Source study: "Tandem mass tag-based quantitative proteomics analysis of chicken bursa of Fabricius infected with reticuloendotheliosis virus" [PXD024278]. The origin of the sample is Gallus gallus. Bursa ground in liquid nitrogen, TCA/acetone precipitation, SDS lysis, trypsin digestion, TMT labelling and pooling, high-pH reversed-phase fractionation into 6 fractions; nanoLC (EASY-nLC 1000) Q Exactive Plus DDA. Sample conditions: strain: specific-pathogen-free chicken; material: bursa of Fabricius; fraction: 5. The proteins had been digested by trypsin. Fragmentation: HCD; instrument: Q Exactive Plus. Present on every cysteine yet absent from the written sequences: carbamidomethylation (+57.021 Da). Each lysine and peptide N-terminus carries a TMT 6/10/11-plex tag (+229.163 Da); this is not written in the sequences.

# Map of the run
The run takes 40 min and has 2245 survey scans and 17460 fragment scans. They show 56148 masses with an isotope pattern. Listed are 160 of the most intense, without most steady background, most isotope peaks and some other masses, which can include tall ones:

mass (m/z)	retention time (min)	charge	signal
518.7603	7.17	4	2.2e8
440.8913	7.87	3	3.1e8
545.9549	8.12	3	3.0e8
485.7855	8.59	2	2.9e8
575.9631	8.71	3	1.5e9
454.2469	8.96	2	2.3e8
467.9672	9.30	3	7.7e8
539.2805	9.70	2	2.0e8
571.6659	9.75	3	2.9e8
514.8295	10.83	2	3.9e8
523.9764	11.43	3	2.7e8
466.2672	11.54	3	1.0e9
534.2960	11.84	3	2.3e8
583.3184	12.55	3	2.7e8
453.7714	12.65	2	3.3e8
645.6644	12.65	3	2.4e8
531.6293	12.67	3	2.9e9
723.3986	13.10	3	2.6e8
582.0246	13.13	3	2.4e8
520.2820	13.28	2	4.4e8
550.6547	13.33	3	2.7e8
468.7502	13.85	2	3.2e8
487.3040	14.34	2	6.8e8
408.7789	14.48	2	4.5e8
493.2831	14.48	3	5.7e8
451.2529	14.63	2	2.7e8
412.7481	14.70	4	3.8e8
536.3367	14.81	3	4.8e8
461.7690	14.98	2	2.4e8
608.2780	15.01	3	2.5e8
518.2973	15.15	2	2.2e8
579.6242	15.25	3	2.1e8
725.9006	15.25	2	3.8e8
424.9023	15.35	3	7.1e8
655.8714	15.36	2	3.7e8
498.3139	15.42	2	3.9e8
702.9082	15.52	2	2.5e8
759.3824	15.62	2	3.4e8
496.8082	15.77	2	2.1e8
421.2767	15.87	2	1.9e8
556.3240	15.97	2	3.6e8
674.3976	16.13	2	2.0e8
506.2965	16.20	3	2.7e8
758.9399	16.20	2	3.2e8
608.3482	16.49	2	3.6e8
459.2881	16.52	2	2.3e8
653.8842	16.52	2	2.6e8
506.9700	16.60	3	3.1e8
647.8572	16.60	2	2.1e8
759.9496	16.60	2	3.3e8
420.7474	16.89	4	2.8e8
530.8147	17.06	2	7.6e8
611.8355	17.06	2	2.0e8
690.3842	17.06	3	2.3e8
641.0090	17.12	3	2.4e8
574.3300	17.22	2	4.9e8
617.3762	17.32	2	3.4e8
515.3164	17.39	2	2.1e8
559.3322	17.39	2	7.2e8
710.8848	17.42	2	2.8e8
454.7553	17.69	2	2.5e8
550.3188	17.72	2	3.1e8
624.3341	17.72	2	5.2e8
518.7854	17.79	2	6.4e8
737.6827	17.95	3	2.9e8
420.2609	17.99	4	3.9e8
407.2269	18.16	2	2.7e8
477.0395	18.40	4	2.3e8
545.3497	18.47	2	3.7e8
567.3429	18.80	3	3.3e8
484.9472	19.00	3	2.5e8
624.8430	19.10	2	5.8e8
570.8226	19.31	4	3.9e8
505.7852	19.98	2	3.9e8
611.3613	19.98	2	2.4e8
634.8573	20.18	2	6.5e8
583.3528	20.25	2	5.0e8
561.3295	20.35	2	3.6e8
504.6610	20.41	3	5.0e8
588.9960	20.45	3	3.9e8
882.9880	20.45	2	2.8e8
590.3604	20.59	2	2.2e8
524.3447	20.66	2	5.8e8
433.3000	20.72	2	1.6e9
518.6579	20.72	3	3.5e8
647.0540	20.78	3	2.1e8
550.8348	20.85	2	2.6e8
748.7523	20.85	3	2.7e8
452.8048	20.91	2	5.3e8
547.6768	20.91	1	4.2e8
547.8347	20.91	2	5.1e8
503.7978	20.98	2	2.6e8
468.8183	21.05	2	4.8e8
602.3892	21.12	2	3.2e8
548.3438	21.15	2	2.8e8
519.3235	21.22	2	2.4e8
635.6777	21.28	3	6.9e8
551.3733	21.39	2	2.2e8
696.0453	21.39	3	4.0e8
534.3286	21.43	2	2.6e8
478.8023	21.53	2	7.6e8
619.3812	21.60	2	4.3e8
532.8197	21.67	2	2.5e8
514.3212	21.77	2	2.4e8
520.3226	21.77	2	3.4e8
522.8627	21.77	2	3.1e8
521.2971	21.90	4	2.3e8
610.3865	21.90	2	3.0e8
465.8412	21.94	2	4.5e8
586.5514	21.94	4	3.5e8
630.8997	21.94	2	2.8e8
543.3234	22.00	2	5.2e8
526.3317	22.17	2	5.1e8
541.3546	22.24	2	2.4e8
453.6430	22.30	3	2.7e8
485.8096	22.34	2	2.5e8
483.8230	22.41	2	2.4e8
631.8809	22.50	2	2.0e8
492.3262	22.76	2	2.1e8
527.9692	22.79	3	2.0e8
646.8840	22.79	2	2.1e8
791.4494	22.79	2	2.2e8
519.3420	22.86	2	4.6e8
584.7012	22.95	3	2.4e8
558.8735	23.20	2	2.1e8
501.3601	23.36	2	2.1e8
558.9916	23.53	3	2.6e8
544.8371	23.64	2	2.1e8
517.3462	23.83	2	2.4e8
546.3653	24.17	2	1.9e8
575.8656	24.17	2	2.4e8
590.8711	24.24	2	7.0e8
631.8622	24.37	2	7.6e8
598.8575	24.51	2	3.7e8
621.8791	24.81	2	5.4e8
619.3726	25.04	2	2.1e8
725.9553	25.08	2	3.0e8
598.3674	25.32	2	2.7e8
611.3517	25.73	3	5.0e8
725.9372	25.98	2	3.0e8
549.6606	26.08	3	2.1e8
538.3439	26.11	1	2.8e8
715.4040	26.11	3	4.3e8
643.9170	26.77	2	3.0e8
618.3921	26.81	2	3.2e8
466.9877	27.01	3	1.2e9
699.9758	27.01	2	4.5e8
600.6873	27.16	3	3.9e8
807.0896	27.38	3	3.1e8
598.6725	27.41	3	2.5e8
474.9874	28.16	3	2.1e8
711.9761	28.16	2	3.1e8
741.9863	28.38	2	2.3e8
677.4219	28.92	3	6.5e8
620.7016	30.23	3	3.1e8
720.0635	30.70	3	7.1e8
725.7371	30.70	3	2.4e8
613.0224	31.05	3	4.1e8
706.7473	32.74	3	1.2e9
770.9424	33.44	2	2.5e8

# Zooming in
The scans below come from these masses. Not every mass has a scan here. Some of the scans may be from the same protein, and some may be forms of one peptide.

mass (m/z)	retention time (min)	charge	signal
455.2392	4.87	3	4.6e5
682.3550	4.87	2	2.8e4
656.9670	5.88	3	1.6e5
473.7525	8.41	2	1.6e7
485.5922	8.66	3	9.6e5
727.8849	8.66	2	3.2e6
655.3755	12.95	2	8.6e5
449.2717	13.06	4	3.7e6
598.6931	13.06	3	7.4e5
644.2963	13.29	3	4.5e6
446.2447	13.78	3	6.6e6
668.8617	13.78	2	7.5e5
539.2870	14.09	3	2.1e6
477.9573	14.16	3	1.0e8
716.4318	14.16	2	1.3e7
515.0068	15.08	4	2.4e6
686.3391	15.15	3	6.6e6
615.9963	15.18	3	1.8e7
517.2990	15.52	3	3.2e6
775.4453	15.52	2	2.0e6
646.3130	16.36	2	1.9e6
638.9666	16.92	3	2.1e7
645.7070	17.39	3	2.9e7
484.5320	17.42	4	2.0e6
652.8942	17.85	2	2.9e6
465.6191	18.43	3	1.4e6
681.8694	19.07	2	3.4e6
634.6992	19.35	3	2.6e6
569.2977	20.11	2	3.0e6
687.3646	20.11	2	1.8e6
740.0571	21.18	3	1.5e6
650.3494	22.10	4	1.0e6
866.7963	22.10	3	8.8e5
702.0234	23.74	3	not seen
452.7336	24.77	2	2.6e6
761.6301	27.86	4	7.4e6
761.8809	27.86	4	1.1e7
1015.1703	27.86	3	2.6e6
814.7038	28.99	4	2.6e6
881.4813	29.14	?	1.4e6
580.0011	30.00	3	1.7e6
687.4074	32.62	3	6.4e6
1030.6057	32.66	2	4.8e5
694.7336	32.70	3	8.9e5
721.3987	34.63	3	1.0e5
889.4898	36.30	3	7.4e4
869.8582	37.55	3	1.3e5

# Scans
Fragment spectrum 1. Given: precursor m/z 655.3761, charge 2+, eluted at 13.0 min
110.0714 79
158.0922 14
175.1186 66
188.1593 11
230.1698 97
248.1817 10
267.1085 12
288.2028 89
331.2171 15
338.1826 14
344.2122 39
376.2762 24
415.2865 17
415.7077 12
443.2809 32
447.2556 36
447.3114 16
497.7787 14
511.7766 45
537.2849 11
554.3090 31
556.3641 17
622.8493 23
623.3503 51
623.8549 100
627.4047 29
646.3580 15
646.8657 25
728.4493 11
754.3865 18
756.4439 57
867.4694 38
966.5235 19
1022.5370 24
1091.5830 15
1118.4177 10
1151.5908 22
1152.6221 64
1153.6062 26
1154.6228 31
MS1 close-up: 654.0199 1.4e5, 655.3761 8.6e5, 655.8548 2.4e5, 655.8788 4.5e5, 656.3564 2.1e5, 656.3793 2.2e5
Explained peaks: 175.1186 -> y1 +R; 288.2028 -> y2 +I; 554.3090 -> y4 +HE; 754.3865 -> y6 +AE; 867.4694 -> y7 +I; 344.2122 -> b1 +N; 443.2809 -> b2 +V; 556.3641 -> b3 +I; 627.4047 -> b4 +A; 756.4439 -> b5 +E; 447.2556 -> b6²⁺ +H; 1022.5370 -> b7 +E; 511.7766 -> b7²⁺; 158.0922 -> y1-NH3; 415.2865 -> a2; 728.4493 -> a5; 646.8657 -> precursor-NH3²⁺; 267.1085 -> int EH; 110.0714 -> imm H; 230.1698 -> tag ion
Peptide call: NVIAEHEIR, 99%

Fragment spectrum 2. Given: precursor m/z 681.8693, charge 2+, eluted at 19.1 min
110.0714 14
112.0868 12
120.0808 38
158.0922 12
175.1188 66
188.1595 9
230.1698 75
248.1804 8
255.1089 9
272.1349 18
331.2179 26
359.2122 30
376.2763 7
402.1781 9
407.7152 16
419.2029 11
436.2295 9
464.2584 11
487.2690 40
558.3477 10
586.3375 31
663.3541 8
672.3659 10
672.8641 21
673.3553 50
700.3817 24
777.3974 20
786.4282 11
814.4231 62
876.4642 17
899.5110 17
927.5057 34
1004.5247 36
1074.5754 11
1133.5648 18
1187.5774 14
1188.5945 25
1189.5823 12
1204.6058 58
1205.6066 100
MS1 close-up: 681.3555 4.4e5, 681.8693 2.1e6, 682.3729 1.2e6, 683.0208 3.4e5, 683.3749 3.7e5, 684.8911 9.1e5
Explained peaks: 175.1188 -> y1 +R; 436.2295 -> y3 +FN; 663.3541 -> y5 +NL; 777.3974 -> y6 +N; 876.4642 -> y7 +V; 1004.5247 -> y8 +Q; 359.2122 -> b1 +E; 487.2690 -> b2 +Q; 586.3375 -> b3 +V; 700.3817 -> b4 +N; 814.4231 -> b5 +N; 927.5057 -> b6 +L; 1074.5754 -> b7 +F; 158.0922 -> y1-NH3; 272.1349 -> y2-NH3; 419.2029 -> y3-NH3; 331.2179 -> a1; 558.3477 -> a3; 786.4282 -> a5; 899.5110 -> a6; 672.8641 -> precursor-H2O²⁺; 673.3553 -> precursor-NH3²⁺; 112.0868 -> imm R-NH3; 120.0808 -> imm F; 230.1698 -> tag ion
Peptide call: EQVNNLFNR, 99%

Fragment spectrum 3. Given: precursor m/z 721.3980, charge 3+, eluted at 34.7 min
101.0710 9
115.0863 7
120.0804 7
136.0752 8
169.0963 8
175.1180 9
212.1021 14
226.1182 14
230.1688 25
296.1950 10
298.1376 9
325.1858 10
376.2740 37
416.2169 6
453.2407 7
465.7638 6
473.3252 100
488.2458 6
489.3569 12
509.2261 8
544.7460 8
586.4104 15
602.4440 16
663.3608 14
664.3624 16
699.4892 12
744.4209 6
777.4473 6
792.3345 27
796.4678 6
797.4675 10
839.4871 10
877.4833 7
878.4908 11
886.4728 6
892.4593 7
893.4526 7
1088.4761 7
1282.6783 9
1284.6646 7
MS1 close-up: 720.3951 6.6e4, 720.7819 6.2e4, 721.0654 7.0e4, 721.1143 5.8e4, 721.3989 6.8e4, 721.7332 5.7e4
Explained peaks: 376.2740 -> y1 +K; 489.3569 -> y2 +L; 602.4440 -> y3 +I; 792.3345 -> b5; 1088.4761 -> b8 +PQA; 101.0710 -> imm Q; 230.1688 -> tag ion
Peptide call: ACTDDPQAIMNIILK at M+1, 90%

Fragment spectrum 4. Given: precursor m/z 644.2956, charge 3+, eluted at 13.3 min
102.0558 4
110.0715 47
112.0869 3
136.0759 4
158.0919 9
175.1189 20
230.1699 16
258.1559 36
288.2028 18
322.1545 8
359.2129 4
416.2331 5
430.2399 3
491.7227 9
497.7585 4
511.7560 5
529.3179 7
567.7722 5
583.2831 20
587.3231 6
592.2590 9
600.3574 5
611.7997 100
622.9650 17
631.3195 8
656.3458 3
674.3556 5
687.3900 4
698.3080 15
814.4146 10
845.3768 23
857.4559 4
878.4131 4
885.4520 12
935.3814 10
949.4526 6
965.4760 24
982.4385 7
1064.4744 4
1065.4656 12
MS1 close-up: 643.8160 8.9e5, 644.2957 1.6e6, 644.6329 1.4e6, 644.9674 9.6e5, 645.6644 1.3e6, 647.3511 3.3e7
Explained peaks: 175.1189 -> y1 +R; 583.2831 -> y5; 698.3080 -> y6 +N(+0.98); 845.3768 -> y7 +F; 982.4385 -> y8 +H; 491.7227 -> y8²⁺; 359.2129 -> b1 +E; 587.3231 -> b3 +VE; 674.3556 -> b4 +S; 878.4131 -> b6 +M(+15.99)G; 949.4526 -> b7 +A; 158.0919 -> y1-NH3; 656.3458 -> b4-H2O; 814.4146 -> b6-CH4SO; 885.4520 -> b7-CH4SO; 622.9650 -> precursor-CH4SO³⁺; 102.0558 -> imm E; 110.0715 -> imm H; 112.0869 -> imm R-NH3; 136.0759 -> imm Y; 230.1699 -> tag ion
Peptide call: EVESM(+15.99)GAHFN(+0.98)GYTSR, 99%

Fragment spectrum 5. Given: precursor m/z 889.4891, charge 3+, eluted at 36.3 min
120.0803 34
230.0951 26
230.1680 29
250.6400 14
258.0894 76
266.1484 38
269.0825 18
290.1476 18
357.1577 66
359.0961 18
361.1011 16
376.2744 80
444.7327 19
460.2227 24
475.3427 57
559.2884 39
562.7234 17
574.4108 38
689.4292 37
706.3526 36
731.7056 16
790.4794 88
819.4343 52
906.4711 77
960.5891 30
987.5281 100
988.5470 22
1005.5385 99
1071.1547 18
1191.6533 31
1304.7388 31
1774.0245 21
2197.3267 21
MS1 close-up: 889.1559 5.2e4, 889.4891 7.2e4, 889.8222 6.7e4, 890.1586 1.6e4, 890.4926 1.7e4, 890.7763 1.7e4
Explained peaks: 376.2744 -> y1 +K; 475.3427 -> y2 +V; 574.4108 -> y3 +V; 689.4292 -> y4 +D; 790.4794 -> y5 +T; 960.5891 -> y7 +GI; 1191.6533 -> y10 +GSS; 1304.7388 -> y11 +L; 460.2227 -> b2 +DD; 559.2884 -> b3 +V; 706.3526 -> b4 +F; 819.4343 -> b5 +L; 906.4711 -> b6 +S; 1005.5385 -> b7 +V; 987.5281 -> b7-H2O; 230.0951 -> int PC-CO; 258.0894 -> int PC; 357.1577 -> int VPC; 120.0803 -> imm F; 230.1680 -> tag ion
Peptide call: DDVFLSVPCVLGSSGITDVVK at M+1, 99%

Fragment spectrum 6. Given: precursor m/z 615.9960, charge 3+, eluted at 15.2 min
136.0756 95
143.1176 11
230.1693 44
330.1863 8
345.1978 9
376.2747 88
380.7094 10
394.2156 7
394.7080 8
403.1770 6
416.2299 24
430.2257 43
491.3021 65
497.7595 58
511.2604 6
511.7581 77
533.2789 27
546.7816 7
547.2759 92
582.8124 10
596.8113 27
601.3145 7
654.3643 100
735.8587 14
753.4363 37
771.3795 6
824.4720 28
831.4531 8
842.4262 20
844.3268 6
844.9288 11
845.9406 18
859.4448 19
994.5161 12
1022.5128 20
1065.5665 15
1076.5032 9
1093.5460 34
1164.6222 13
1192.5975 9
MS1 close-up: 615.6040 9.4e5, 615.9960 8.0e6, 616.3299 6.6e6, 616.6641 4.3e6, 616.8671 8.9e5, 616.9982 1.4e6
Explained peaks: 376.2747 -> y1 +K; 491.3021 -> y2 +D; 654.3643 -> y3 +Y; 753.4363 -> y4 +V; 824.4720 -> y5 +A; 345.1978 -> b1 +D; 394.7080 -> b5²⁺; 859.4448 -> b6 +A; 430.2257 -> b6²⁺; 1022.5128 -> b7 +Y; 511.7581 -> b7²⁺; 1093.5460 -> b8 +A; 547.2759 -> b8²⁺; 596.8113 -> b9²⁺ +V; 735.8587 -> b11²⁺ +YD; 771.3795 -> b5-NH3; 842.4262 -> b6-NH3; 831.4531 -> a6; 994.5161 -> a7; 136.0756 -> imm Y; 230.1693 -> tag ion
Peptide call: DRGETAYAVYDK, 98%

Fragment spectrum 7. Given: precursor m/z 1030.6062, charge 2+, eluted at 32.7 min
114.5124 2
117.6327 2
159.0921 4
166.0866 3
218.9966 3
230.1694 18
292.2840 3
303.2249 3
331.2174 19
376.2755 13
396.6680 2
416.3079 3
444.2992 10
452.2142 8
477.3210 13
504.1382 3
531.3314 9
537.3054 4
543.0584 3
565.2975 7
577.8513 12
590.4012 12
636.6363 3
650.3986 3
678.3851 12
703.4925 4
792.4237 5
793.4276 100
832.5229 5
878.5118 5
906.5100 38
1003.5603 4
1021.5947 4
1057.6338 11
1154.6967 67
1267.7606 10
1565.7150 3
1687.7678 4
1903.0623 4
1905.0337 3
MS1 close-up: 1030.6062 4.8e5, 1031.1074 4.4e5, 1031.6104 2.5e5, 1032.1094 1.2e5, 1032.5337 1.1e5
Explained peaks: 376.2755 -> y1 +K; 477.3210 -> y2 +T; 590.4012 -> y3 +L; 703.4925 -> y4 +I; 832.5229 -> y5 +E; 1057.6338 -> y7 +PQ; 1154.6967 -> y8 +P; 577.8513 -> y8²⁺; 1267.7606 -> y9 +I; 331.2174 -> b1 +T; 444.2992 -> b2 +I; 531.3314 -> b3 +S; 793.4276 -> b5 +FD; 906.5100 -> b6 +I; 1003.5603 -> b7 +P; 303.2249 -> a1; 416.3079 -> a2; 878.5118 -> a6; 1021.5947 -> precursor-H2O²⁺; 452.2142 -> int PPQE; 565.2975 -> int PPQEI; 230.1694 -> tag ion
Peptide call: TISFDIPPQEILTK, 99%

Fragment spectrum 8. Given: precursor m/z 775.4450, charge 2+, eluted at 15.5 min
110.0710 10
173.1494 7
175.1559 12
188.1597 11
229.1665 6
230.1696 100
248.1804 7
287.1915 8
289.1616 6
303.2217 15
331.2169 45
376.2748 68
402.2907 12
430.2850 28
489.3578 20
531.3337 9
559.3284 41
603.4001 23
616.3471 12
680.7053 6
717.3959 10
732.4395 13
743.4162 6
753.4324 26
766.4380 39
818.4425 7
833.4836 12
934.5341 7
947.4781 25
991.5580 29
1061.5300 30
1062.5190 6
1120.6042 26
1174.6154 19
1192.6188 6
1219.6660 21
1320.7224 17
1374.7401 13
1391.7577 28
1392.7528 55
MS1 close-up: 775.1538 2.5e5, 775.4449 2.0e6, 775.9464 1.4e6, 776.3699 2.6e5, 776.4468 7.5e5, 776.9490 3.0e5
Explained peaks: 376.2748 -> y1 +K; 489.3578 -> y2 +I; 603.4001 -> y3 +N; 732.4395 -> y4 +E; 833.4836 -> y5 +T; 934.5341 -> y6 +T; 991.5580 -> y7 +G; 1120.6042 -> y8 +E; 1219.6660 -> y9 +V; 331.2169 -> b1 +T; 430.2850 -> b2 +V; 559.3284 -> b3 +E; 616.3471 -> b4 +G; 717.3959 -> b5 +T; 818.4425 -> b6 +T; 947.4781 -> b7 +E; 1061.5300 -> b8 +N; 1174.6154 -> b9 +I; 303.2217 -> a1; 402.2907 -> a2; 531.3337 -> a3; 766.4380 -> precursor-H2O²⁺; 230.1696 -> tag ion
Peptide call: TVEGTTENIK, 99%

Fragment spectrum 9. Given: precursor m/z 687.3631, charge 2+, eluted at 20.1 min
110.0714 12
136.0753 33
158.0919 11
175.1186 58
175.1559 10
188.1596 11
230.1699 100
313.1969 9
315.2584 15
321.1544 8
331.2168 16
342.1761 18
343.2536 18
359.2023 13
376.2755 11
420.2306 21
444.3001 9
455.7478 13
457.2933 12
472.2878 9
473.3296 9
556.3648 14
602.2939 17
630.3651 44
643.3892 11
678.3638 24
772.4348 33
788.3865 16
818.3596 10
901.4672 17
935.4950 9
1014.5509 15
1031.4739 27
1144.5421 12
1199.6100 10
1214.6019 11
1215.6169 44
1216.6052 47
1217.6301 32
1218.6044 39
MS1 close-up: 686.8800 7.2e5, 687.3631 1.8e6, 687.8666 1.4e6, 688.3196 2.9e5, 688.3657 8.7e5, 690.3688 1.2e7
Explained peaks: 175.1186 -> y1 +R; 602.2939 -> y4 +YTY; 818.3596 -> y6 +SE; 1031.4739 -> y8 +NV; 343.2536 -> b1 +I; 457.2933 -> b2 +N; 556.3648 -> b3 +V; 643.3892 -> b4 +S; 772.4348 -> b5 +E; 935.4950 -> b6 +Y; 1199.6100 -> b8 +TY; 158.0919 -> y1-NH3; 321.1544 -> y2-NH3; 315.2584 -> a1; 678.3638 -> precursor-H2O²⁺; 136.0753 -> imm Y; 230.1699 -> tag ion
Peptide call: INVSEYTYR, 90%

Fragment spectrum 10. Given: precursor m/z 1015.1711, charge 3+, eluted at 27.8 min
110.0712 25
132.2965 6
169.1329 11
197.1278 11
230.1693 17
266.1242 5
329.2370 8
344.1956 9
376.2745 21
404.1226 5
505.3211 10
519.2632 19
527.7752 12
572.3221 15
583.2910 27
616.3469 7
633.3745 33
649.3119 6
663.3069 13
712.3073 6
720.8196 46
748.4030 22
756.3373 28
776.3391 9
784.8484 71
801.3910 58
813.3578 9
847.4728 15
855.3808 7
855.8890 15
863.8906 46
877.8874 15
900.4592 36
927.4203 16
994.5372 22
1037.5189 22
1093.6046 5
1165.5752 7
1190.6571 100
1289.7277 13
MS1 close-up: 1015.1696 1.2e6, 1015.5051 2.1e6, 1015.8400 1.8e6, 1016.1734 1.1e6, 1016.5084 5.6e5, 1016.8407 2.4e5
Explained peaks: 376.2745 -> y1 +K; 505.3211 -> y2 +E; 633.3745 -> y3 +Q; 748.4030 -> y4 +D; 847.4728 -> y5 +V; 994.5372 -> y6 +F; 1093.6046 -> y7 +V; 1190.6571 -> y8 +P; 1289.7277 -> y9 +V; 329.2370 -> b1 +V; 572.3221 -> b3 +QD; 801.3910 -> b5 +ND; 900.4592 -> b6 +V; 1037.5189 -> b7 +H; 519.2632 -> b7²⁺; 1165.5752 -> b8 +Q; 583.2910 -> b8²⁺; 663.3069 -> b9²⁺ +C; 720.8196 -> b10²⁺ +D; 756.3373 -> b11²⁺ +A; 784.8484 -> b12²⁺ +G; 877.8874 -> b13²⁺ +W; 927.4203 -> b14²⁺ +V; 616.3469 -> y3-NH3; 712.3073 -> b10-NH3²⁺; 776.3391 -> b12-NH3²⁺; 169.1329 -> int VP-CO; 197.1278 -> int VP; 266.1242 -> int HQ; 344.1956 -> int PVF; 404.1226 -> int QCD; 110.0712 -> imm H; 230.1693 -> tag ion
Peptide call: VQDNDVHQCDAGWVPVFVDQEK, 99%

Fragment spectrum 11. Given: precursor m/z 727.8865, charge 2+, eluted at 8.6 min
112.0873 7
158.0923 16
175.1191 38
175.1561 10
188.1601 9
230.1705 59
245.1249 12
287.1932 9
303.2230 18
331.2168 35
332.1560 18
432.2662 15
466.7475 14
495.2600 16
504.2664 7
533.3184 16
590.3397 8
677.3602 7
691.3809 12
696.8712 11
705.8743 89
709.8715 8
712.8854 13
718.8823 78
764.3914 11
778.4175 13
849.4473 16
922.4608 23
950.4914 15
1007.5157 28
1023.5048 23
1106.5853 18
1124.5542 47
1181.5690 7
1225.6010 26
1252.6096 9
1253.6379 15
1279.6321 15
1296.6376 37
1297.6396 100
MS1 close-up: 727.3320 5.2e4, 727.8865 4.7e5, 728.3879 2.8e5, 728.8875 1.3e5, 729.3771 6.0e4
Explained peaks: 175.1191 -> y1 +R; 677.3602 -> y7; 764.3914 -> y8 +S; 922.4608 -> y10 +GT; 1023.5048 -> y11 +T; 1124.5542 -> y12 +T; 331.2168 -> b1 +T; 432.2662 -> b2 +T; 533.3184 -> b3 +T; 590.3397 -> b4 +G; 691.3809 -> b5 +T; 778.4175 -> b6 +S; 849.4473 -> b7 +A; 950.4914 -> b8 +T; 1007.5157 -> b9 +G; 1106.5853 -> b10 +V; 158.0923 -> y1-NH3; 245.1249 -> y2-NH3; 332.1560 -> y3-NH3; 303.2230 -> a1; 718.8823 -> precursor-H2O²⁺; 112.0873 -> imm R-NH3; 230.1705 -> tag ion
Peptide call: TTTGTSATGVSSR, 99%

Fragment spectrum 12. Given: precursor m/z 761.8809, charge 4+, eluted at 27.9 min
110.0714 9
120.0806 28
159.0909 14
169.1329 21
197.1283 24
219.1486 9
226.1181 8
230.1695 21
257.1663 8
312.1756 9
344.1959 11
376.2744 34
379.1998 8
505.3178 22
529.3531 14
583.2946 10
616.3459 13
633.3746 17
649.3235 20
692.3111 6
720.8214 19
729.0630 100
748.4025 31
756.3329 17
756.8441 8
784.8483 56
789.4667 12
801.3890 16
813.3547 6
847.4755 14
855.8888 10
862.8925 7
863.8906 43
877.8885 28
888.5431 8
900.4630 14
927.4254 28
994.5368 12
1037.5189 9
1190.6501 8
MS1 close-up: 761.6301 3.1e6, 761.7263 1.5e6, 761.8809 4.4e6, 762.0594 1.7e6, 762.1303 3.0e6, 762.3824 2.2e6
Explained peaks: 376.2744 -> y1 +K; 505.3178 -> y2 +E; 633.3746 -> y3 +Q; 748.4025 -> y4 +D; 847.4755 -> y5 +V; 994.5368 -> y6 +F; 1190.6501 -> y8 +PV; 801.3890 -> b5; 900.4630 -> b6 +V; 1037.5189 -> b7 +H; 583.2946 -> b8²⁺ +Q; 720.8214 -> b10²⁺ +CD; 756.3329 -> b11²⁺ +A; 784.8483 -> b12²⁺ +G; 877.8885 -> b13²⁺ +W; 927.4254 -> b14²⁺ +V; 616.3459 -> y3-NH3; 169.1329 -> int VP-CO; 197.1283 -> int VP; 344.1959 -> int PVF; 110.0714 -> imm H; 120.0806 -> imm F; 159.0909 -> imm W; 230.1695 -> tag ion
Peptide call: VQDNDVHQCDAGWVPVFVDQEK at M+1, 99%

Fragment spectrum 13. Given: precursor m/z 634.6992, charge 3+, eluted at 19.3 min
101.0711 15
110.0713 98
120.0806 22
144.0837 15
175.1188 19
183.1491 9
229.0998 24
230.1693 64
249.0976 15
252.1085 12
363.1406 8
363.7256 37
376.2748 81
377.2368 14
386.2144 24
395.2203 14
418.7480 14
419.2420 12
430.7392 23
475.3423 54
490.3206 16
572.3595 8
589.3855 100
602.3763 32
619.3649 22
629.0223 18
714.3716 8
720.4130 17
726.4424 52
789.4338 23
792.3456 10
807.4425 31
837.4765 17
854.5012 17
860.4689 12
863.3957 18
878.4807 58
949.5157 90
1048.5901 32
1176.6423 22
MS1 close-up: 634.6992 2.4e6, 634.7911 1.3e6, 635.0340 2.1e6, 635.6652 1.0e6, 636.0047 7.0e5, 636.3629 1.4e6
Explained peaks: 376.2748 -> y1 +K; 475.3423 -> y2 +V; 589.3855 -> y3 +N; 726.4424 -> y4 +H; 363.7256 -> y4²⁺; 854.5012 -> y5 +Q; 377.2368 -> b1 +F; 490.3206 -> b2 +I; 619.3649 -> b3 +E; 720.4130 -> b4 +T; 807.4425 -> b5 +S; 878.4807 -> b6 +A; 949.5157 -> b7 +A; 1048.5901 -> b8 +V; 1176.6423 -> b9 +Q; 714.3716 -> b11²⁺ +HN; 572.3595 -> y3-NH3; 837.4765 -> y5-NH3; 419.2420 -> y5-NH3²⁺; 789.4338 -> b5-H2O; 860.4689 -> b6-H2O; 629.0223 -> precursor-NH3³⁺; 252.1085 -> int HN; 101.0711 -> imm Q; 110.0713 -> imm H; 120.0806 -> imm F; 230.1693 -> tag ion
Peptide call: FIETSAAVQHNVK, 99%

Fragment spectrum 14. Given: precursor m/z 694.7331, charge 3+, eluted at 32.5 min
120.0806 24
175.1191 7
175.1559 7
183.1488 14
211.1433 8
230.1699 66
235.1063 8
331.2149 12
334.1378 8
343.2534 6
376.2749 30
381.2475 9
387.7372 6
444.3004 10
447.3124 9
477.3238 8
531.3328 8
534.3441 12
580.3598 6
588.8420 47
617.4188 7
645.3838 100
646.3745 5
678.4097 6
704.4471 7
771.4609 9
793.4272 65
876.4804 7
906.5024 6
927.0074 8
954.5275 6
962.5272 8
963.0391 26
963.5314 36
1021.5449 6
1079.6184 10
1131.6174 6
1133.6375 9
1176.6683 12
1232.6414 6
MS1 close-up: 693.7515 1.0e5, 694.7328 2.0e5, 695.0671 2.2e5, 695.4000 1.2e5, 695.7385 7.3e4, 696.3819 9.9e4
Relative to scan 7, the neutral mass is about 21.98 Da heavier. Recurring here: scan 7's b1, b2, b3, b5, b6, y1 and y2. Shifted by that mass, divided by the ion's charge: scan 7's y7 to 1079.6184, y8 to 1176.6683, y8²⁺ to 588.8420.
Explained peaks: 376.2749 -> y1 +K; 477.3238 -> y2 +T; 1079.6184 -> y7; 1176.6683 -> y8 +P; 588.8420 -> y8²⁺; 645.3838 -> y9²⁺ +I; 876.4804 -> y13²⁺; 331.2149 -> b1 +T; 444.3004 -> b2 +I; 531.3328 -> b3 +S; 678.4097 -> b4 +F; 793.4272 -> b5 +D; 906.5024 -> b6 +I; 183.1488 -> int IP-CO; 211.1433 -> int IP; 235.1063 -> int SF; 120.0806 -> imm F; 230.1699 -> tag ion
Peptide call: TISFDIPPQEILTK with a sodium ion in place of a proton (+21.982 Da) (unlocalised), 90%

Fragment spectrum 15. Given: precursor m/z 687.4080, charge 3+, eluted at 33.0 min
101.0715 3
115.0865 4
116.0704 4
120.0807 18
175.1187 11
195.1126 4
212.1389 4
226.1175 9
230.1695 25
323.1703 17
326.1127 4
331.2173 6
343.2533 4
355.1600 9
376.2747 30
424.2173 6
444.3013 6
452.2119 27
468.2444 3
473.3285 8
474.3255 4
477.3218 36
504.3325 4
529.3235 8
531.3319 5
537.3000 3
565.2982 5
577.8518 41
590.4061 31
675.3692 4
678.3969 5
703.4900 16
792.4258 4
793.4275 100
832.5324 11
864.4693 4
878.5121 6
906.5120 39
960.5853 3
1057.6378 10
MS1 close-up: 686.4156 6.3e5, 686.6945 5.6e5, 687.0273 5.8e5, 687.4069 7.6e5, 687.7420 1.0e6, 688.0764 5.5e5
The same neutral mass as scan 7, in a different charge state and at about the same time. The peaks in common include that scan's b6, y1, y2, y3, y4, y5, y7 and y8²⁺.
Explained peaks: 376.2747 -> y1 +K; 477.3218 -> y2 +T; 590.4061 -> y3 +L; 703.4900 -> y4 +I; 832.5324 -> y5 +E; 960.5853 -> y6 +Q; 1057.6378 -> y7 +P; 529.3235 -> y7²⁺; 577.8518 -> y8²⁺ +P; 331.2173 -> b1 +T; 444.3013 -> b2 +I; 531.3319 -> b3 +S; 678.3969 -> b4 +F; 793.4275 -> b5 +D; 906.5120 -> b6 +I; 878.5121 -> a6; 195.1126 -> int PP; 226.1175 -> int PQ; 323.1703 -> int PPQ; 355.1600 -> int PQE; 452.2119 -> int PPQE; 468.2444 -> int PQEI; 565.2982 -> int PPQEI; 101.0715 -> imm Q; 120.0807 -> imm F; 230.1695 -> tag ion
Peptide call: TISFDIPPQEILTK, 99%

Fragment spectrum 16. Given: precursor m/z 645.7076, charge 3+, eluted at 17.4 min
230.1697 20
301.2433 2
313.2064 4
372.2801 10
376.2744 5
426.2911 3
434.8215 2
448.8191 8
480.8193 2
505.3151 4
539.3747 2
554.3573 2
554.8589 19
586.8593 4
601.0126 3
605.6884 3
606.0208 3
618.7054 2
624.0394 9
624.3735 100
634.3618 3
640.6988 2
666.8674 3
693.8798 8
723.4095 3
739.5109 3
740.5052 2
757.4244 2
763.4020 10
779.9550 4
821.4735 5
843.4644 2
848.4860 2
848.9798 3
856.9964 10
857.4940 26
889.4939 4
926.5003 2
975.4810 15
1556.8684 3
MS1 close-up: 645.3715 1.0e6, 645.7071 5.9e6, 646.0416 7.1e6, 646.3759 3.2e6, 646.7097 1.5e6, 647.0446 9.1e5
Explained peaks: 376.2744 -> y1 +K; 505.3151 -> y2 +E; 634.3618 -> y3 +E; 763.4020 -> y4 +E; 975.4810 -> y6 +PD; 666.8674 -> y7²⁺ +K; 723.4095 -> y8²⁺ +L; 779.9550 -> y9²⁺ +I; 480.8193 -> b4²⁺; 586.8593 -> b6²⁺ +PD; 426.2911 -> b2-CH4SO; 539.3747 -> b3-CH4SO; 624.3735 -> precursor-CH4SO³⁺; 230.1697 -> tag ion
Peptide call: M(+15.99)ILKPDEEEK, 99%

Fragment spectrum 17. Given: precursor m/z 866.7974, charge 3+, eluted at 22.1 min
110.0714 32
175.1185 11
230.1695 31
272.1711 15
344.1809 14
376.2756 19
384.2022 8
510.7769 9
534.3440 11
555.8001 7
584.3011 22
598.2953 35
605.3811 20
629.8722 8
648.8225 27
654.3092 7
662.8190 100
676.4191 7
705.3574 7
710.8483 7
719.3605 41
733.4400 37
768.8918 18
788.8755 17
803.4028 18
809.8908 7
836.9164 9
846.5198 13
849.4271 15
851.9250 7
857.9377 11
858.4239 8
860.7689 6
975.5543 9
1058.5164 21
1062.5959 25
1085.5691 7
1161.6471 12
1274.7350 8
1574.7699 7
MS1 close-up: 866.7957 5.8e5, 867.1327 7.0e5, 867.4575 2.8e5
Explained peaks: 376.2756 -> y1 +K; 534.3440 -> y3 +SA; 605.3811 -> y4 +A; 676.4191 -> y5 +A; 733.4400 -> y6 +G; 846.5198 -> y7 +L; 975.5543 -> y8 +E; 1062.5959 -> y9 +S; 1161.6471 -> y10 +V; 1274.7350 -> y11 +I; 1085.5691 -> y19²⁺; 1058.5164 -> b8; 598.2953 -> b9²⁺ +H; 662.8190 -> b10²⁺ +E; 719.3605 -> b11²⁺ +I; 768.8918 -> b12²⁺ +V; 654.3092 -> b10-NH3²⁺; 710.8483 -> b11-NH3²⁺; 803.4028 -> b13-H2O²⁺; 110.0714 -> imm H; 230.1695 -> tag ion
Peptide call: QAEISEGNHEIVSELGAASAK, 99%

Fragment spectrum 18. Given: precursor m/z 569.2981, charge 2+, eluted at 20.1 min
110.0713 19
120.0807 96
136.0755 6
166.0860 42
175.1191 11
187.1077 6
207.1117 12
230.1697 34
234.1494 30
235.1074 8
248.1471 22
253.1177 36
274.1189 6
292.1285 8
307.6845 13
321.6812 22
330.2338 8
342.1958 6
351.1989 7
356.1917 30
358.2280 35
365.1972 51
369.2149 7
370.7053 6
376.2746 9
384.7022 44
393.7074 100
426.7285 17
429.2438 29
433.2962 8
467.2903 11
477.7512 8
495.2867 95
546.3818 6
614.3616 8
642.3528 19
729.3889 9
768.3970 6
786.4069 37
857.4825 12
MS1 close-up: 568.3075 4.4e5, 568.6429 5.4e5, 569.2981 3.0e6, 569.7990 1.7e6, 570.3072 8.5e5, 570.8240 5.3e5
Explained peaks: 166.0860 -> y1 +F; 253.1177 -> y2 +S; 358.2280 -> b1 +Q; 495.2867 -> b2 +H; 642.3528 -> b3 +F; 729.3889 -> b4 +S; 365.1972 -> b4²⁺; 786.4069 -> b5 +G; 393.7074 -> b5²⁺; 235.1074 -> y2-H2O; 356.1917 -> b4-H2O²⁺; 768.3970 -> b5-H2O; 384.7022 -> b5-H2O²⁺; 477.7512 -> b7-H2O²⁺; 330.2338 -> a1; 467.2903 -> a2; 614.3616 -> a3; 187.1077 -> int VS; 274.1189 -> int FSG-H2O; 292.1285 -> int FSG; 110.0713 -> imm H; 120.0807 -> imm F; 230.1697 -> tag ion
Peptide call: QHFSGVSF, 99%

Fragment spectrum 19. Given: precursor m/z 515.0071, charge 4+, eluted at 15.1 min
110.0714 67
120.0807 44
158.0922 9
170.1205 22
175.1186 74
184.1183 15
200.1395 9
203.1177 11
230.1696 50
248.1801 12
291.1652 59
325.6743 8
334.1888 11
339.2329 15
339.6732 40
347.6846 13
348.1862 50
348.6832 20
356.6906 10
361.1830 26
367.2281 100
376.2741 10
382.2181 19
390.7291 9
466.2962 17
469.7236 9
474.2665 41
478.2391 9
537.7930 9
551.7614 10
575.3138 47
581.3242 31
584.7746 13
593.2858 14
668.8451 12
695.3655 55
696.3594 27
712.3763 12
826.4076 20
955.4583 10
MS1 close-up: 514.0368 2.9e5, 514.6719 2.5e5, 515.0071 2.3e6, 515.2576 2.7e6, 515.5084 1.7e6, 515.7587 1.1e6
Explained peaks: 175.1186 -> y1 +R; 361.1830 -> y3 +AD; 474.2665 -> y4 +I; 575.3138 -> y5 +T; 712.3763 -> y6 +H; 356.6906 -> y6²⁺; 826.4076 -> y7 +N; 955.4583 -> y8 +E; 551.7614 -> y9²⁺ +F; 367.2281 -> b1 +H; 184.1183 -> b1²⁺; 466.2962 -> b2 +V; 581.3242 -> b3 +D; 291.1652 -> b3²⁺; 695.3655 -> b4 +N; 348.1862 -> b4²⁺; 158.0922 -> y1-NH3; 347.6846 -> y6-H2O²⁺; 469.7236 -> y8-NH3²⁺; 339.6732 -> b4-NH3²⁺; 339.2329 -> a1; 110.0714 -> imm H; 120.0807 -> imm F; 230.1696 -> tag ion
Peptide call: HVDNIM(+15.99)FENHTIADR, 99%

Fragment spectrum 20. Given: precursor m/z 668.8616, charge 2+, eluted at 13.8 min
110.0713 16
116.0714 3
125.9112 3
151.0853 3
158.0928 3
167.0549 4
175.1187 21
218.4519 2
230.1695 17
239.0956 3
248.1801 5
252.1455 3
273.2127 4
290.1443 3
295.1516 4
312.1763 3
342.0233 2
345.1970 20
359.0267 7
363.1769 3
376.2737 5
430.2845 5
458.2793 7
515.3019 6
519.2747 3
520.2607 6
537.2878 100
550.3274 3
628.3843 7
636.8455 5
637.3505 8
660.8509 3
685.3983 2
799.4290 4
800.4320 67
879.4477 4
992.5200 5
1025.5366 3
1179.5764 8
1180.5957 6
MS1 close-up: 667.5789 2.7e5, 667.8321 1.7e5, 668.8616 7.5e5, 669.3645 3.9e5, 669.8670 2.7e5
Explained peaks: 175.1187 -> y1 +R; 312.1763 -> y2 +H; 537.2878 -> y4 +PQ; 879.4477 -> y8; 992.5200 -> y9 +I; 345.1970 -> b1 +D; 458.2793 -> b2 +I; 515.3019 -> b3 +G; 628.3843 -> b4 +I; 685.3983 -> b5 +G; 800.4320 -> b6 +D; 1025.5366 -> b8 +PQ; 158.0928 -> y1-NH3; 295.1516 -> y2-NH3; 519.2747 -> y4-H2O; 520.2607 -> y4-NH3; 430.2845 -> a2; 363.1769 -> int PQH; 110.0713 -> imm H; 230.1695 -> tag ion
Peptide call: DIGIGDPQHR, 99%

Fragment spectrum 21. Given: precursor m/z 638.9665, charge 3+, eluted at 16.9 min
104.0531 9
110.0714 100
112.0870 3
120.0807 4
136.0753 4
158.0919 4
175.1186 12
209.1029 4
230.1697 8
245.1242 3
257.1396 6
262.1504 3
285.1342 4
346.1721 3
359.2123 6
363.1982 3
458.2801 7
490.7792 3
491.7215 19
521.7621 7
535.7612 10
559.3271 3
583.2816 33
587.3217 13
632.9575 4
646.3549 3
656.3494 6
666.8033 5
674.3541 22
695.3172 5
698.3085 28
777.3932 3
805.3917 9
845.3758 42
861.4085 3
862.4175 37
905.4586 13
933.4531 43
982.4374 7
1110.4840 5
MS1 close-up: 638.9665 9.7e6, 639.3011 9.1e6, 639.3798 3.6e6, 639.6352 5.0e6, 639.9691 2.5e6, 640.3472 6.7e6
Against scan 4, this peptide measures about 15.99 Da lighter. Recurring here: that scan's b3, b4, y1, y5, y6, y7, y8 and y8²⁺. Moved by the same mass: that scan's b6 to 862.4175, b7 to 933.4531.
Explained peaks: 175.1186 -> y1 +R; 262.1504 -> y2 +S; 363.1982 -> y3 +T; 583.2816 -> y5 +GY; 698.3085 -> y6 +N(+0.98); 845.3758 -> y7 +F; 982.4374 -> y8 +H; 491.7215 -> y8²⁺; 1110.4840 -> y10 +GA; 359.2123 -> b1 +E; 458.2801 -> b2 +V; 587.3217 -> b3 +E; 674.3541 -> b4 +S; 805.3917 -> b5 +M; 862.4175 -> b6 +G; 933.4531 -> b7 +A; 535.7612 -> b8²⁺ +H; 666.8033 -> b10²⁺ +FN(+0.98); 695.3172 -> b11²⁺ +G; 158.0919 -> y1-NH3; 245.1242 -> y2-NH3; 346.1721 -> y3-NH3; 656.3494 -> b4-H2O; 559.3271 -> a3; 646.3549 -> a4; 905.4586 -> a7; 632.9575 -> precursor-H2O³⁺; 209.1029 -> int AH; 257.1396 -> int HF-CO; 285.1342 -> int HF; 104.0531 -> imm M; 110.0714 -> imm H; 112.0870 -> imm R-NH3; 120.0807 -> imm F; 136.0753 -> imm Y; 230.1697 -> tag ion
Peptide call: EVESMGAHFN(+0.98)GYTSR, 99%

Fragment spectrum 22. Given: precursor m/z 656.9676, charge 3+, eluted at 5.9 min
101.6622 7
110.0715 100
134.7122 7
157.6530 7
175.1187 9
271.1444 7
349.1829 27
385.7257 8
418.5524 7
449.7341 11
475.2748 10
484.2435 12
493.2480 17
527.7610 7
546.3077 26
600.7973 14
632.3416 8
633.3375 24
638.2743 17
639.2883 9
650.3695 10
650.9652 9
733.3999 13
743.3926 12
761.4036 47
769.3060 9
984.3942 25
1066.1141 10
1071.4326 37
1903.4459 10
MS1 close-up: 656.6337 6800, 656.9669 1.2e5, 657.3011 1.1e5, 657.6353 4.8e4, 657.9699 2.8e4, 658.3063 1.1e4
Explained peaks: 175.1187 -> y1 +R; 349.1829 -> y3 +SS; 638.2743 -> y6 +SSD; 769.3060 -> y7 +M; 984.3942 -> y9 +SQ; 1071.4326 -> y10 +S; 475.2748 -> b3 +SSA; 546.3077 -> b4 +A; 633.3375 -> b5 +S; 761.4036 -> b6 +Q; 449.7341 -> b7²⁺ +H; 493.2480 -> b8²⁺ +S; 600.7973 -> b10²⁺ +SQ; 743.3926 -> b6-H2O; 484.2435 -> b8-H2O²⁺; 527.7610 -> b9-H2O²⁺; 733.3999 -> a6; 650.9652 -> precursor-H2O³⁺; 110.0715 -> imm H
Peptide call: SSAASQHSSQMSSDSSR, 99%

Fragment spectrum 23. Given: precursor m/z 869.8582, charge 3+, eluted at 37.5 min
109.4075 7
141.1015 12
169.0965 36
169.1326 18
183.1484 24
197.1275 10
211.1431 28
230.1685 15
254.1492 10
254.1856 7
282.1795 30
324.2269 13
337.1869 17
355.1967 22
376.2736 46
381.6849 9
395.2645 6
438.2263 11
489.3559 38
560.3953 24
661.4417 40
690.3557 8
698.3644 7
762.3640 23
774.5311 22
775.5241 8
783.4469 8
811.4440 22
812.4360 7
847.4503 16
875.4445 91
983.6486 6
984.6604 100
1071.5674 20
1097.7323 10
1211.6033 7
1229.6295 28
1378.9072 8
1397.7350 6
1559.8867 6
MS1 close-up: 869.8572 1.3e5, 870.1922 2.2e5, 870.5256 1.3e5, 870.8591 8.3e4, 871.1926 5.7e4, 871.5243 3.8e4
Explained peaks: 376.2736 -> y1 +K; 489.3559 -> y2 +L; 560.3953 -> y3 +A; 661.4417 -> y4 +T; 774.5311 -> y5 +I; 984.6604 -> y7 +PI; 1097.7323 -> y8 +L; 1378.9072 -> y11 +PAI; 762.3640 -> b5; 875.4445 -> b6 +L; 1071.5674 -> b8 +PV; 1229.6295 -> b10 +GT; 1397.7350 -> b12 +PA; 698.3644 -> b5-CH4SO; 811.4440 -> b6-CH4SO; 1211.6033 -> b10-H2O; 1559.8867 -> b14-CH4SO; 847.4503 -> a6; 141.1015 -> int PA-CO; 169.0965 -> int PA; 169.1326 -> int PV-CO; 183.1484 -> int LP-CO; 197.1275 -> int PV; 211.1431 -> int LP; 254.1492 -> int PVG; 282.1795 -> int PAI; 324.2269 -> int ILP; 355.1967 -> int PVGT; 395.2645 -> int PAIL; 230.1685 -> tag ion
Peptide call: AQEM(+15.99)GLPVGTPAILPIITALK, 99%

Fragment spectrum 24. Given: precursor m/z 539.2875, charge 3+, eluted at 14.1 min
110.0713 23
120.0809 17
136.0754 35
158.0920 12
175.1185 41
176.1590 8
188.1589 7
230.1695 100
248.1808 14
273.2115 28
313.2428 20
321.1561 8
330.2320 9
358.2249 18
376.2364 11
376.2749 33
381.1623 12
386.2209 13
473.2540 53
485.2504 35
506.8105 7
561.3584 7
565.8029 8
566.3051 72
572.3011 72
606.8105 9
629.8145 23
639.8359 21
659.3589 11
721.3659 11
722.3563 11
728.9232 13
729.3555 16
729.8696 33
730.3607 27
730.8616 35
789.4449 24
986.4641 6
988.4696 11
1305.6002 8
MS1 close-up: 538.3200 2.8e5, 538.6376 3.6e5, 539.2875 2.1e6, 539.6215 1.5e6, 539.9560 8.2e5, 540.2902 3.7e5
Explained peaks: 175.1185 -> y1 +R; 485.2504 -> y3 +FY; 572.3011 -> y7²⁺; 629.8145 -> y8²⁺ +N(+0.98); 358.2249 -> b1 +Q; 473.2540 -> b2 +N(+0.98); 566.3051 -> b6²⁺; 639.8359 -> b7²⁺ +F; 721.3659 -> b8²⁺ +Y; 158.0920 -> y1-NH3; 321.1561 -> y2-NH3; 330.2320 -> a1; 120.0809 -> imm F; 136.0754 -> imm Y; 230.1695 -> tag ion
Peptide call: QN(+0.98)GKEDFYR, 99%

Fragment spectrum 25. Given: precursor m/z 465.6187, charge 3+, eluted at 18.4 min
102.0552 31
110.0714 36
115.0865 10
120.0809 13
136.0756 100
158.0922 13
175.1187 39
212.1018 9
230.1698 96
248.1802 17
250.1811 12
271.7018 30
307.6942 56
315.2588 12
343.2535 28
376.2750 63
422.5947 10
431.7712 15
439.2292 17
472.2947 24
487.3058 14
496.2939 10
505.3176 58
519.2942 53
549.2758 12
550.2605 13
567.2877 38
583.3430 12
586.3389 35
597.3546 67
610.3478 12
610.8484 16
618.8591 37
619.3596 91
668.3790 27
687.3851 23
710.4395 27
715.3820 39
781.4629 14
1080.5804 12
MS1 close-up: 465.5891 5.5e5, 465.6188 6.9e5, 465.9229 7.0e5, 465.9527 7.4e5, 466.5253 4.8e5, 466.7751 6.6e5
Explained peaks: 376.2750 -> y1 +K; 505.3176 -> y2 +E; 668.3790 -> y3 +Y; 781.4629 -> y4 +L; 343.2535 -> b1 +L; 250.1811 -> b2²⁺ +R; 307.6942 -> b3²⁺ +D; 487.3058 -> y2-H2O; 597.3546 -> b3-NH3; 710.4395 -> b4-NH3; 315.2588 -> a1; 102.0552 -> imm E; 136.0756 -> imm Y; 230.1698 -> tag ion
Peptide call: LRDLYEK, 99%

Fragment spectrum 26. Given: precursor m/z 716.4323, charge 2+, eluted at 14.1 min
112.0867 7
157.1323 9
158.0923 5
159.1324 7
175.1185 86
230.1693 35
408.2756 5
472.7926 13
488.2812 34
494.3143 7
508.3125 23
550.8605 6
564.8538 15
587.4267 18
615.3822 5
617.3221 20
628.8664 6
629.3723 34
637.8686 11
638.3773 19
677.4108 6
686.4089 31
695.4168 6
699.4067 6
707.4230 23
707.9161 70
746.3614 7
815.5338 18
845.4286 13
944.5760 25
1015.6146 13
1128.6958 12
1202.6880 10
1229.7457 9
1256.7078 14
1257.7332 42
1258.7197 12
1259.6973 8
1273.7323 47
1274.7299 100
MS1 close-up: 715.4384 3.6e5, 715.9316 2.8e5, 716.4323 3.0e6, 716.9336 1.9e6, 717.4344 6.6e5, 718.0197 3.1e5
Explained peaks: 175.1185 -> y1 +R; 488.2812 -> y4 +ALE; 617.3221 -> y5 +E; 845.4286 -> y7 +DI; 587.4267 -> b1 +K; 815.5338 -> b3 +DI; 944.5760 -> b4 +E; 472.7926 -> b4²⁺; 1015.6146 -> b5 +A; 508.3125 -> b5²⁺; 1128.6958 -> b6 +L; 564.8538 -> b6²⁺; 1257.7332 -> b7 +E; 629.3723 -> b7²⁺; 158.0923 -> y1-NH3; 1229.7457 -> a7; 707.4230 -> precursor-H2O²⁺; 707.9161 -> precursor-NH3²⁺; 112.0867 -> imm R-NH3; 230.1693 -> tag ion
Peptide call: KDIEALER, 98%

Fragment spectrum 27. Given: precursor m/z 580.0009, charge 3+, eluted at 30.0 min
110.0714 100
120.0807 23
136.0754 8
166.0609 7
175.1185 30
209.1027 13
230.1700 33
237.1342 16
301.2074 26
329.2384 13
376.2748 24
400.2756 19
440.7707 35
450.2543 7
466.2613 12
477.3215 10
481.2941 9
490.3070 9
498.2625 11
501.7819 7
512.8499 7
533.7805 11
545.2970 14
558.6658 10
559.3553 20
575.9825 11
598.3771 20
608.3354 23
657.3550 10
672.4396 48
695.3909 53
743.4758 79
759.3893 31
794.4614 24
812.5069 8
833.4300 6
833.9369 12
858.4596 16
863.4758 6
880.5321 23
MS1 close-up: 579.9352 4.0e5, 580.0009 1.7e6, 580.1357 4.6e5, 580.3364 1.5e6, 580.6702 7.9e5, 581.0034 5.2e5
Explained peaks: 175.1185 -> y1 +R; 559.3553 -> y5; 672.4396 -> y6 +L; 743.4758 -> y7 +A; 880.5321 -> y8 +H; 440.7707 -> y8²⁺; 490.3070 -> y9²⁺ +V; 301.2074 -> b1 +A; 545.2970 -> b3 +PM(+15.99); 759.3893 -> b5 +VD; 858.4596 -> b6 +V; 498.2625 -> b7²⁺ +H; 533.7805 -> b8²⁺ +A; 481.2941 -> b3-CH4SO; 695.3909 -> b5-CH4SO; 794.4614 -> b6-CH4SO; 558.6658 -> precursor-CH4SO³⁺; 209.1027 -> int HA; 237.1342 -> int VH; 110.0714 -> imm H; 230.1700 -> tag ion
Peptide call: APM(+15.99)VDVHALSALLR, 99%

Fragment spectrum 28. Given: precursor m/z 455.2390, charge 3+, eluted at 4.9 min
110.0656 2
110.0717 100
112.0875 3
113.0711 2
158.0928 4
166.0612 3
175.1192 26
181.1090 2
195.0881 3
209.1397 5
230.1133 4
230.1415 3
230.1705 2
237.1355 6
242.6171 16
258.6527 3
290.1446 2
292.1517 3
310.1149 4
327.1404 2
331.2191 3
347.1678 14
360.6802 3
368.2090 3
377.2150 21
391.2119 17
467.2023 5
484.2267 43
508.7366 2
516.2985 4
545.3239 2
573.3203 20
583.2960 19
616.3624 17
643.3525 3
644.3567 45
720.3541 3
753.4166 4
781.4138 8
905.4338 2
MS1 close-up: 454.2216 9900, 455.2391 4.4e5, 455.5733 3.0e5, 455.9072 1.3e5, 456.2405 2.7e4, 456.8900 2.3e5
Explained peaks: 175.1192 -> y1 +R; 290.1446 -> y2 +D; 347.1678 -> y3 +G; 484.2267 -> y4 +H; 242.6171 -> y4²⁺; 583.2960 -> y5 +V; 292.1517 -> y5²⁺; 720.3541 -> y6 +H; 360.6802 -> y6²⁺; 905.4338 -> y9 +GGA; 331.2191 -> b1 +T; 516.2985 -> b3 +QG; 573.3203 -> b4 +G; 644.3567 -> b5 +A; 781.4138 -> b6 +H; 391.2119 -> b6²⁺; 158.0928 -> y1-NH3; 467.2023 -> y4-NH3; 508.7366 -> y10-NH3²⁺; 545.3239 -> a4; 616.3624 -> a5; 753.4166 -> a6; 195.0881 -> int HG; 209.1397 -> int HV-CO; 237.1355 -> int HV; 310.1149 -> int HGD; 110.0717 -> imm H; 112.0875 -> imm R-NH3; 230.1705 -> tag ion
Peptide call: TQGGAHVHGDR, 99%

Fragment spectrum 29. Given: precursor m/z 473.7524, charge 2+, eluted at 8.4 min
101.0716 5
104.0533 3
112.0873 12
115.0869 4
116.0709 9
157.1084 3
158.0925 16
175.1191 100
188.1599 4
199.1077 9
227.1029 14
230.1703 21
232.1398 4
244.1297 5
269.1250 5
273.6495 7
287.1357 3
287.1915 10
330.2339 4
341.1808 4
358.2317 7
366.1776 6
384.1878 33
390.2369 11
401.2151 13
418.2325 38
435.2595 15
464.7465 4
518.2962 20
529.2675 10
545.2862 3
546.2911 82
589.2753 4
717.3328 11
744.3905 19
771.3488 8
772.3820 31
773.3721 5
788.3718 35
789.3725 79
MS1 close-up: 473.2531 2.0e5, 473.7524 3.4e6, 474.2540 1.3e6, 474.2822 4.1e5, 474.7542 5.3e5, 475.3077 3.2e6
Explained peaks: none
Peptide call: no peptide assigned

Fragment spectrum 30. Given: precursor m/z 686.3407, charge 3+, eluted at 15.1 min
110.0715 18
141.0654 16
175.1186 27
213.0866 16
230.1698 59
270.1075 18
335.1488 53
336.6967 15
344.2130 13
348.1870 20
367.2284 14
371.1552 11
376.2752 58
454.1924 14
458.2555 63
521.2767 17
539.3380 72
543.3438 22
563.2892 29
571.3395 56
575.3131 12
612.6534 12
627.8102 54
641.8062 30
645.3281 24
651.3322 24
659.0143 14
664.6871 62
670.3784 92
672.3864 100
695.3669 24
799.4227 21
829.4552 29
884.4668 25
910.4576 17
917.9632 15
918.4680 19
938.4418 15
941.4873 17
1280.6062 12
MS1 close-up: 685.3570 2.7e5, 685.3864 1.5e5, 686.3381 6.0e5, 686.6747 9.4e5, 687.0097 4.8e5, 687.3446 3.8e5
Same neutral mass as scan 19, in a different charge state and at about the same time. Recurring here: that scan's b1, b4, b4²⁺, y1 and y5.
Explained peaks: 175.1186 -> y1 +R; 575.3131 -> y5; 367.2284 -> b1 +H; 695.3669 -> b4 +VDN; 348.1870 -> b4²⁺; 110.0715 -> imm H; 230.1698 -> tag ion
Peptide call: HVDNIM(+15.99)FENHTIADR, 90%

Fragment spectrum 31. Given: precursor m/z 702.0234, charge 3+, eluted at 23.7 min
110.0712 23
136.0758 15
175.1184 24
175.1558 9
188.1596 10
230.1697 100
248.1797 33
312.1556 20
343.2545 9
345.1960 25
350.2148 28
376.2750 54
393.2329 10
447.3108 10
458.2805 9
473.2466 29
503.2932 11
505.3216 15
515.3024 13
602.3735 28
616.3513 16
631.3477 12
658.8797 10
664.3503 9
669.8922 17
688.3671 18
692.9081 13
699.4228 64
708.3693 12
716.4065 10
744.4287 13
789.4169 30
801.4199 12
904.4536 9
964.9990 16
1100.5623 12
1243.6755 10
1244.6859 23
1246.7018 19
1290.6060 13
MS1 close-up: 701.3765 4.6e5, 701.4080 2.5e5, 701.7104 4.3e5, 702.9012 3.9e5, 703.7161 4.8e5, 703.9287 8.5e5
Explained peaks: 175.1184 -> y1 +R; 473.2466 -> y4 +PSN; 801.4199 -> y7 +TNI; 343.2545 -> b1 +I; 688.3671 -> b4 +ESE; 789.4169 -> b5 +T; 1100.5623 -> b8 +PVD; 230.1697 -> tag ion
Peptide call: IESETPVDMATNIPSNR at M+1, 80%

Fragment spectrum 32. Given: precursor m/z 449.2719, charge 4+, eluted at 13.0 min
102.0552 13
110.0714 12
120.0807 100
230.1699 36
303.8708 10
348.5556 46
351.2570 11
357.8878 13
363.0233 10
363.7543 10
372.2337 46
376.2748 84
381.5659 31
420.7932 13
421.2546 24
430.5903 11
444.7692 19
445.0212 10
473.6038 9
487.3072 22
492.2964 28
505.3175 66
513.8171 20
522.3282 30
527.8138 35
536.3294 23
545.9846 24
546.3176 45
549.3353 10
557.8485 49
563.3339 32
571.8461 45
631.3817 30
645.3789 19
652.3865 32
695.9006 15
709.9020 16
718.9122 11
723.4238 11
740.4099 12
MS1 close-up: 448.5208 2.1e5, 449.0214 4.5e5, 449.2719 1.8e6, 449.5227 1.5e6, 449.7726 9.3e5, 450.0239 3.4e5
Explained peaks: 376.2748 -> y1 +K; 505.3175 -> y2 +E; 652.3865 -> y3 +F; 723.4238 -> y4 +A; 420.7932 -> b3²⁺ +KRP; 536.3294 -> b5²⁺ +CA; 357.8878 -> b5³⁺; 571.8461 -> b6²⁺ +A; 381.5659 -> b6³⁺; 645.3789 -> b7²⁺ +F; 430.5903 -> b7³⁺; 709.9020 -> b8²⁺ +E; 473.6038 -> b8³⁺; 487.3072 -> y2-H2O; 363.7543 -> b2-NH3²⁺; 492.2964 -> b4-NH3²⁺; 527.8138 -> b5-NH3²⁺; 563.3339 -> b6-NH3²⁺; 444.7692 -> precursor-H2O⁴⁺; 102.0552 -> imm E; 120.0807 -> imm F; 230.1699 -> tag ion; 445.0212 -> precursor-H2O⁴⁺ iso1
Peptide call: KRPCAAFEK, 99%

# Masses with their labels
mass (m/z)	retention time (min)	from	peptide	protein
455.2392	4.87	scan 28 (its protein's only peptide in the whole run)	TQGGAHVHGDR	XYLB (rests on one peptide)
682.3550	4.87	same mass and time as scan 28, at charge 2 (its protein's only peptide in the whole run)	TQGGAHVHGDR	XYLB (rests on one peptide)
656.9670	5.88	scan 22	SSAASQHSSQMSSDSSR	KMT2A
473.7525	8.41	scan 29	not assigned	-
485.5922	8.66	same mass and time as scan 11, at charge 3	TTTGTSATGVSSR	KMT2A
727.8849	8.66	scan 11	TTTGTSATGVSSR	KMT2A
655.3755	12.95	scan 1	NVIAEHEIR	ANKS1A
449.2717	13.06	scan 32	KRPCAAFEK	UQCRC1
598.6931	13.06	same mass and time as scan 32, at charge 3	KRPCAAFEK	UQCRC1
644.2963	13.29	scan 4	EVESM(+15.99)GAHFN(+0.98)GYTSR	UQCRC1
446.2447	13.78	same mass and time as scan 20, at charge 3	DIGIGDPQHR	ANKS1A
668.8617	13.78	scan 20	DIGIGDPQHR	ANKS1A
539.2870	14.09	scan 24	QN(+0.98)GKEDFYR	TNC
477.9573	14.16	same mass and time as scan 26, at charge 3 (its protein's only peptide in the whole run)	KDIEALER	Reverse transcriptase domain-containing protein (A0A8V0YG44) (rests on one peptide)
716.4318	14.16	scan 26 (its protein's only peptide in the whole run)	KDIEALER	Reverse transcriptase domain-containing protein (A0A8V0YG44) (rests on one peptide)
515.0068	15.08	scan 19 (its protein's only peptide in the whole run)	HVDNIM(+15.99)FENHTIADR	NPLOC4 (rests on one peptide)
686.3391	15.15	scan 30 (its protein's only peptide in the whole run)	HVDNIM(+15.99)FENHTIADR	NPLOC4 (rests on one peptide)
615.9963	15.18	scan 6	DRGETAYAVYDK	TNC
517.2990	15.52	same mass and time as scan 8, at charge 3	TVEGTTENIK	UQCRC1
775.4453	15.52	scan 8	TVEGTTENIK	UQCRC1
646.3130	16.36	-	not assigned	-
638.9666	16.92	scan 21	EVESMGAHFN(+0.98)GYTSR	UQCRC1
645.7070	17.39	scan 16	M(+15.99)ILKPDEEEK	LDHA
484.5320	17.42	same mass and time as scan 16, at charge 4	M(+15.99)ILKPDEEEK	LDHA
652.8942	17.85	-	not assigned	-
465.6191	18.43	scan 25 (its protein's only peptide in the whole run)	LRDLYEK	Ribonuclease 3 (Q5ZIR3) (rests on one peptide)
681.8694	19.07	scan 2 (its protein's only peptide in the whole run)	EQVNNLFNR	GTF2I (rests on one peptide)
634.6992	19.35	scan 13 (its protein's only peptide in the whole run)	FIETSAAVQHNVK	GEM (rests on one peptide)
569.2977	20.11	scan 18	QHFSGVSF	UQCRC1
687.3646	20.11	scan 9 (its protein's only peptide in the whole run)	INVSEYTYR	GUCY1B3 (rests on one peptide)
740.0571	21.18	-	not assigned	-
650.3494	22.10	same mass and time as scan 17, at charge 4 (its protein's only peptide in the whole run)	QAEISEGNHEIVSELGAASAK	SHCBP1 (rests on one peptide)
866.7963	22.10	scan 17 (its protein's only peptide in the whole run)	QAEISEGNHEIVSELGAASAK	SHCBP1 (rests on one peptide)
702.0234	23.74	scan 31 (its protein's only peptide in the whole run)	IESETPVDMATNIPSNR at M+1 (uncertain)	AFF4, if the peptide is right (rests on one peptide)
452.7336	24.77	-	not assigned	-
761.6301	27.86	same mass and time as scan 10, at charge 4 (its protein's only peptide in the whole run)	VQDNDVHQCDAGWVPVFVDQEK	NUBP2 (rests on one peptide)
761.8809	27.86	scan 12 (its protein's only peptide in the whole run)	VQDNDVHQCDAGWVPVFVDQEK at M+1	NUBP2 (rests on one peptide)
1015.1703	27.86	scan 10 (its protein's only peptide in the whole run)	VQDNDVHQCDAGWVPVFVDQEK	NUBP2 (rests on one peptide)
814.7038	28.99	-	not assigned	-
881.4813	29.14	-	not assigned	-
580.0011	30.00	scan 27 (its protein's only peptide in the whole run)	APM(+15.99)VDVHALSALLR	PCASP2 (rests on one peptide)
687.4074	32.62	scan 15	TISFDIPPQEILTK	STOM
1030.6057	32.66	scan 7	TISFDIPPQEILTK	STOM
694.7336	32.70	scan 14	TISFDIPPQEILTK + a sodium ion in place of a proton (+21.982 Da) (site open)	STOM
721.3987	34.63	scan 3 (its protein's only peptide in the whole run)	ACTDDPQAIMNIILK at M+1	ZFYVE26 (rests on one peptide)
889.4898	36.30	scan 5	DDVFLSVPCVLGSSGITDVVK at M+1	LDHA
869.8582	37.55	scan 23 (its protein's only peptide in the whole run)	AQEM(+15.99)GLPVGTPAILPIITALK	ELAC2 (rests on one peptide)

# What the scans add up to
- Scans 1 and 20: 2 peptides of Ankyrin repeat and sterile alpha motif domain containing 1A (ANKS1A, A0A8V1A543). These scans cover residues 740-749 and 999-1007 of its 1167 residues.
- Scans 4, 8, 18, 21 and 32: 4 peptides of Cytochrome b-c1 complex subunit 1, mitochondrial (UQCRC1, A0A8V1A3B4). These scans cover residues 130-153, 227-236 and 275-282 of its 507 residues.
- Scans 5 and 16: 2 peptides of L-lactate dehydrogenase A chain (LDHA, P00340). These scans cover residues 285-315 of its 332 residues.
- Scans 6 and 24: 2 peptides of Tenascin (TNC, P10039). These scans cover residues 1637-1645 and 1685-1696 of its 1808 residues.
- Scans 11 and 22: 2 peptides of Histone-lysine N-methyltransferase (KMT2A, A0A8V0ZWT3). These scans cover residues 259-275 and 520-532 of its 3785 residues.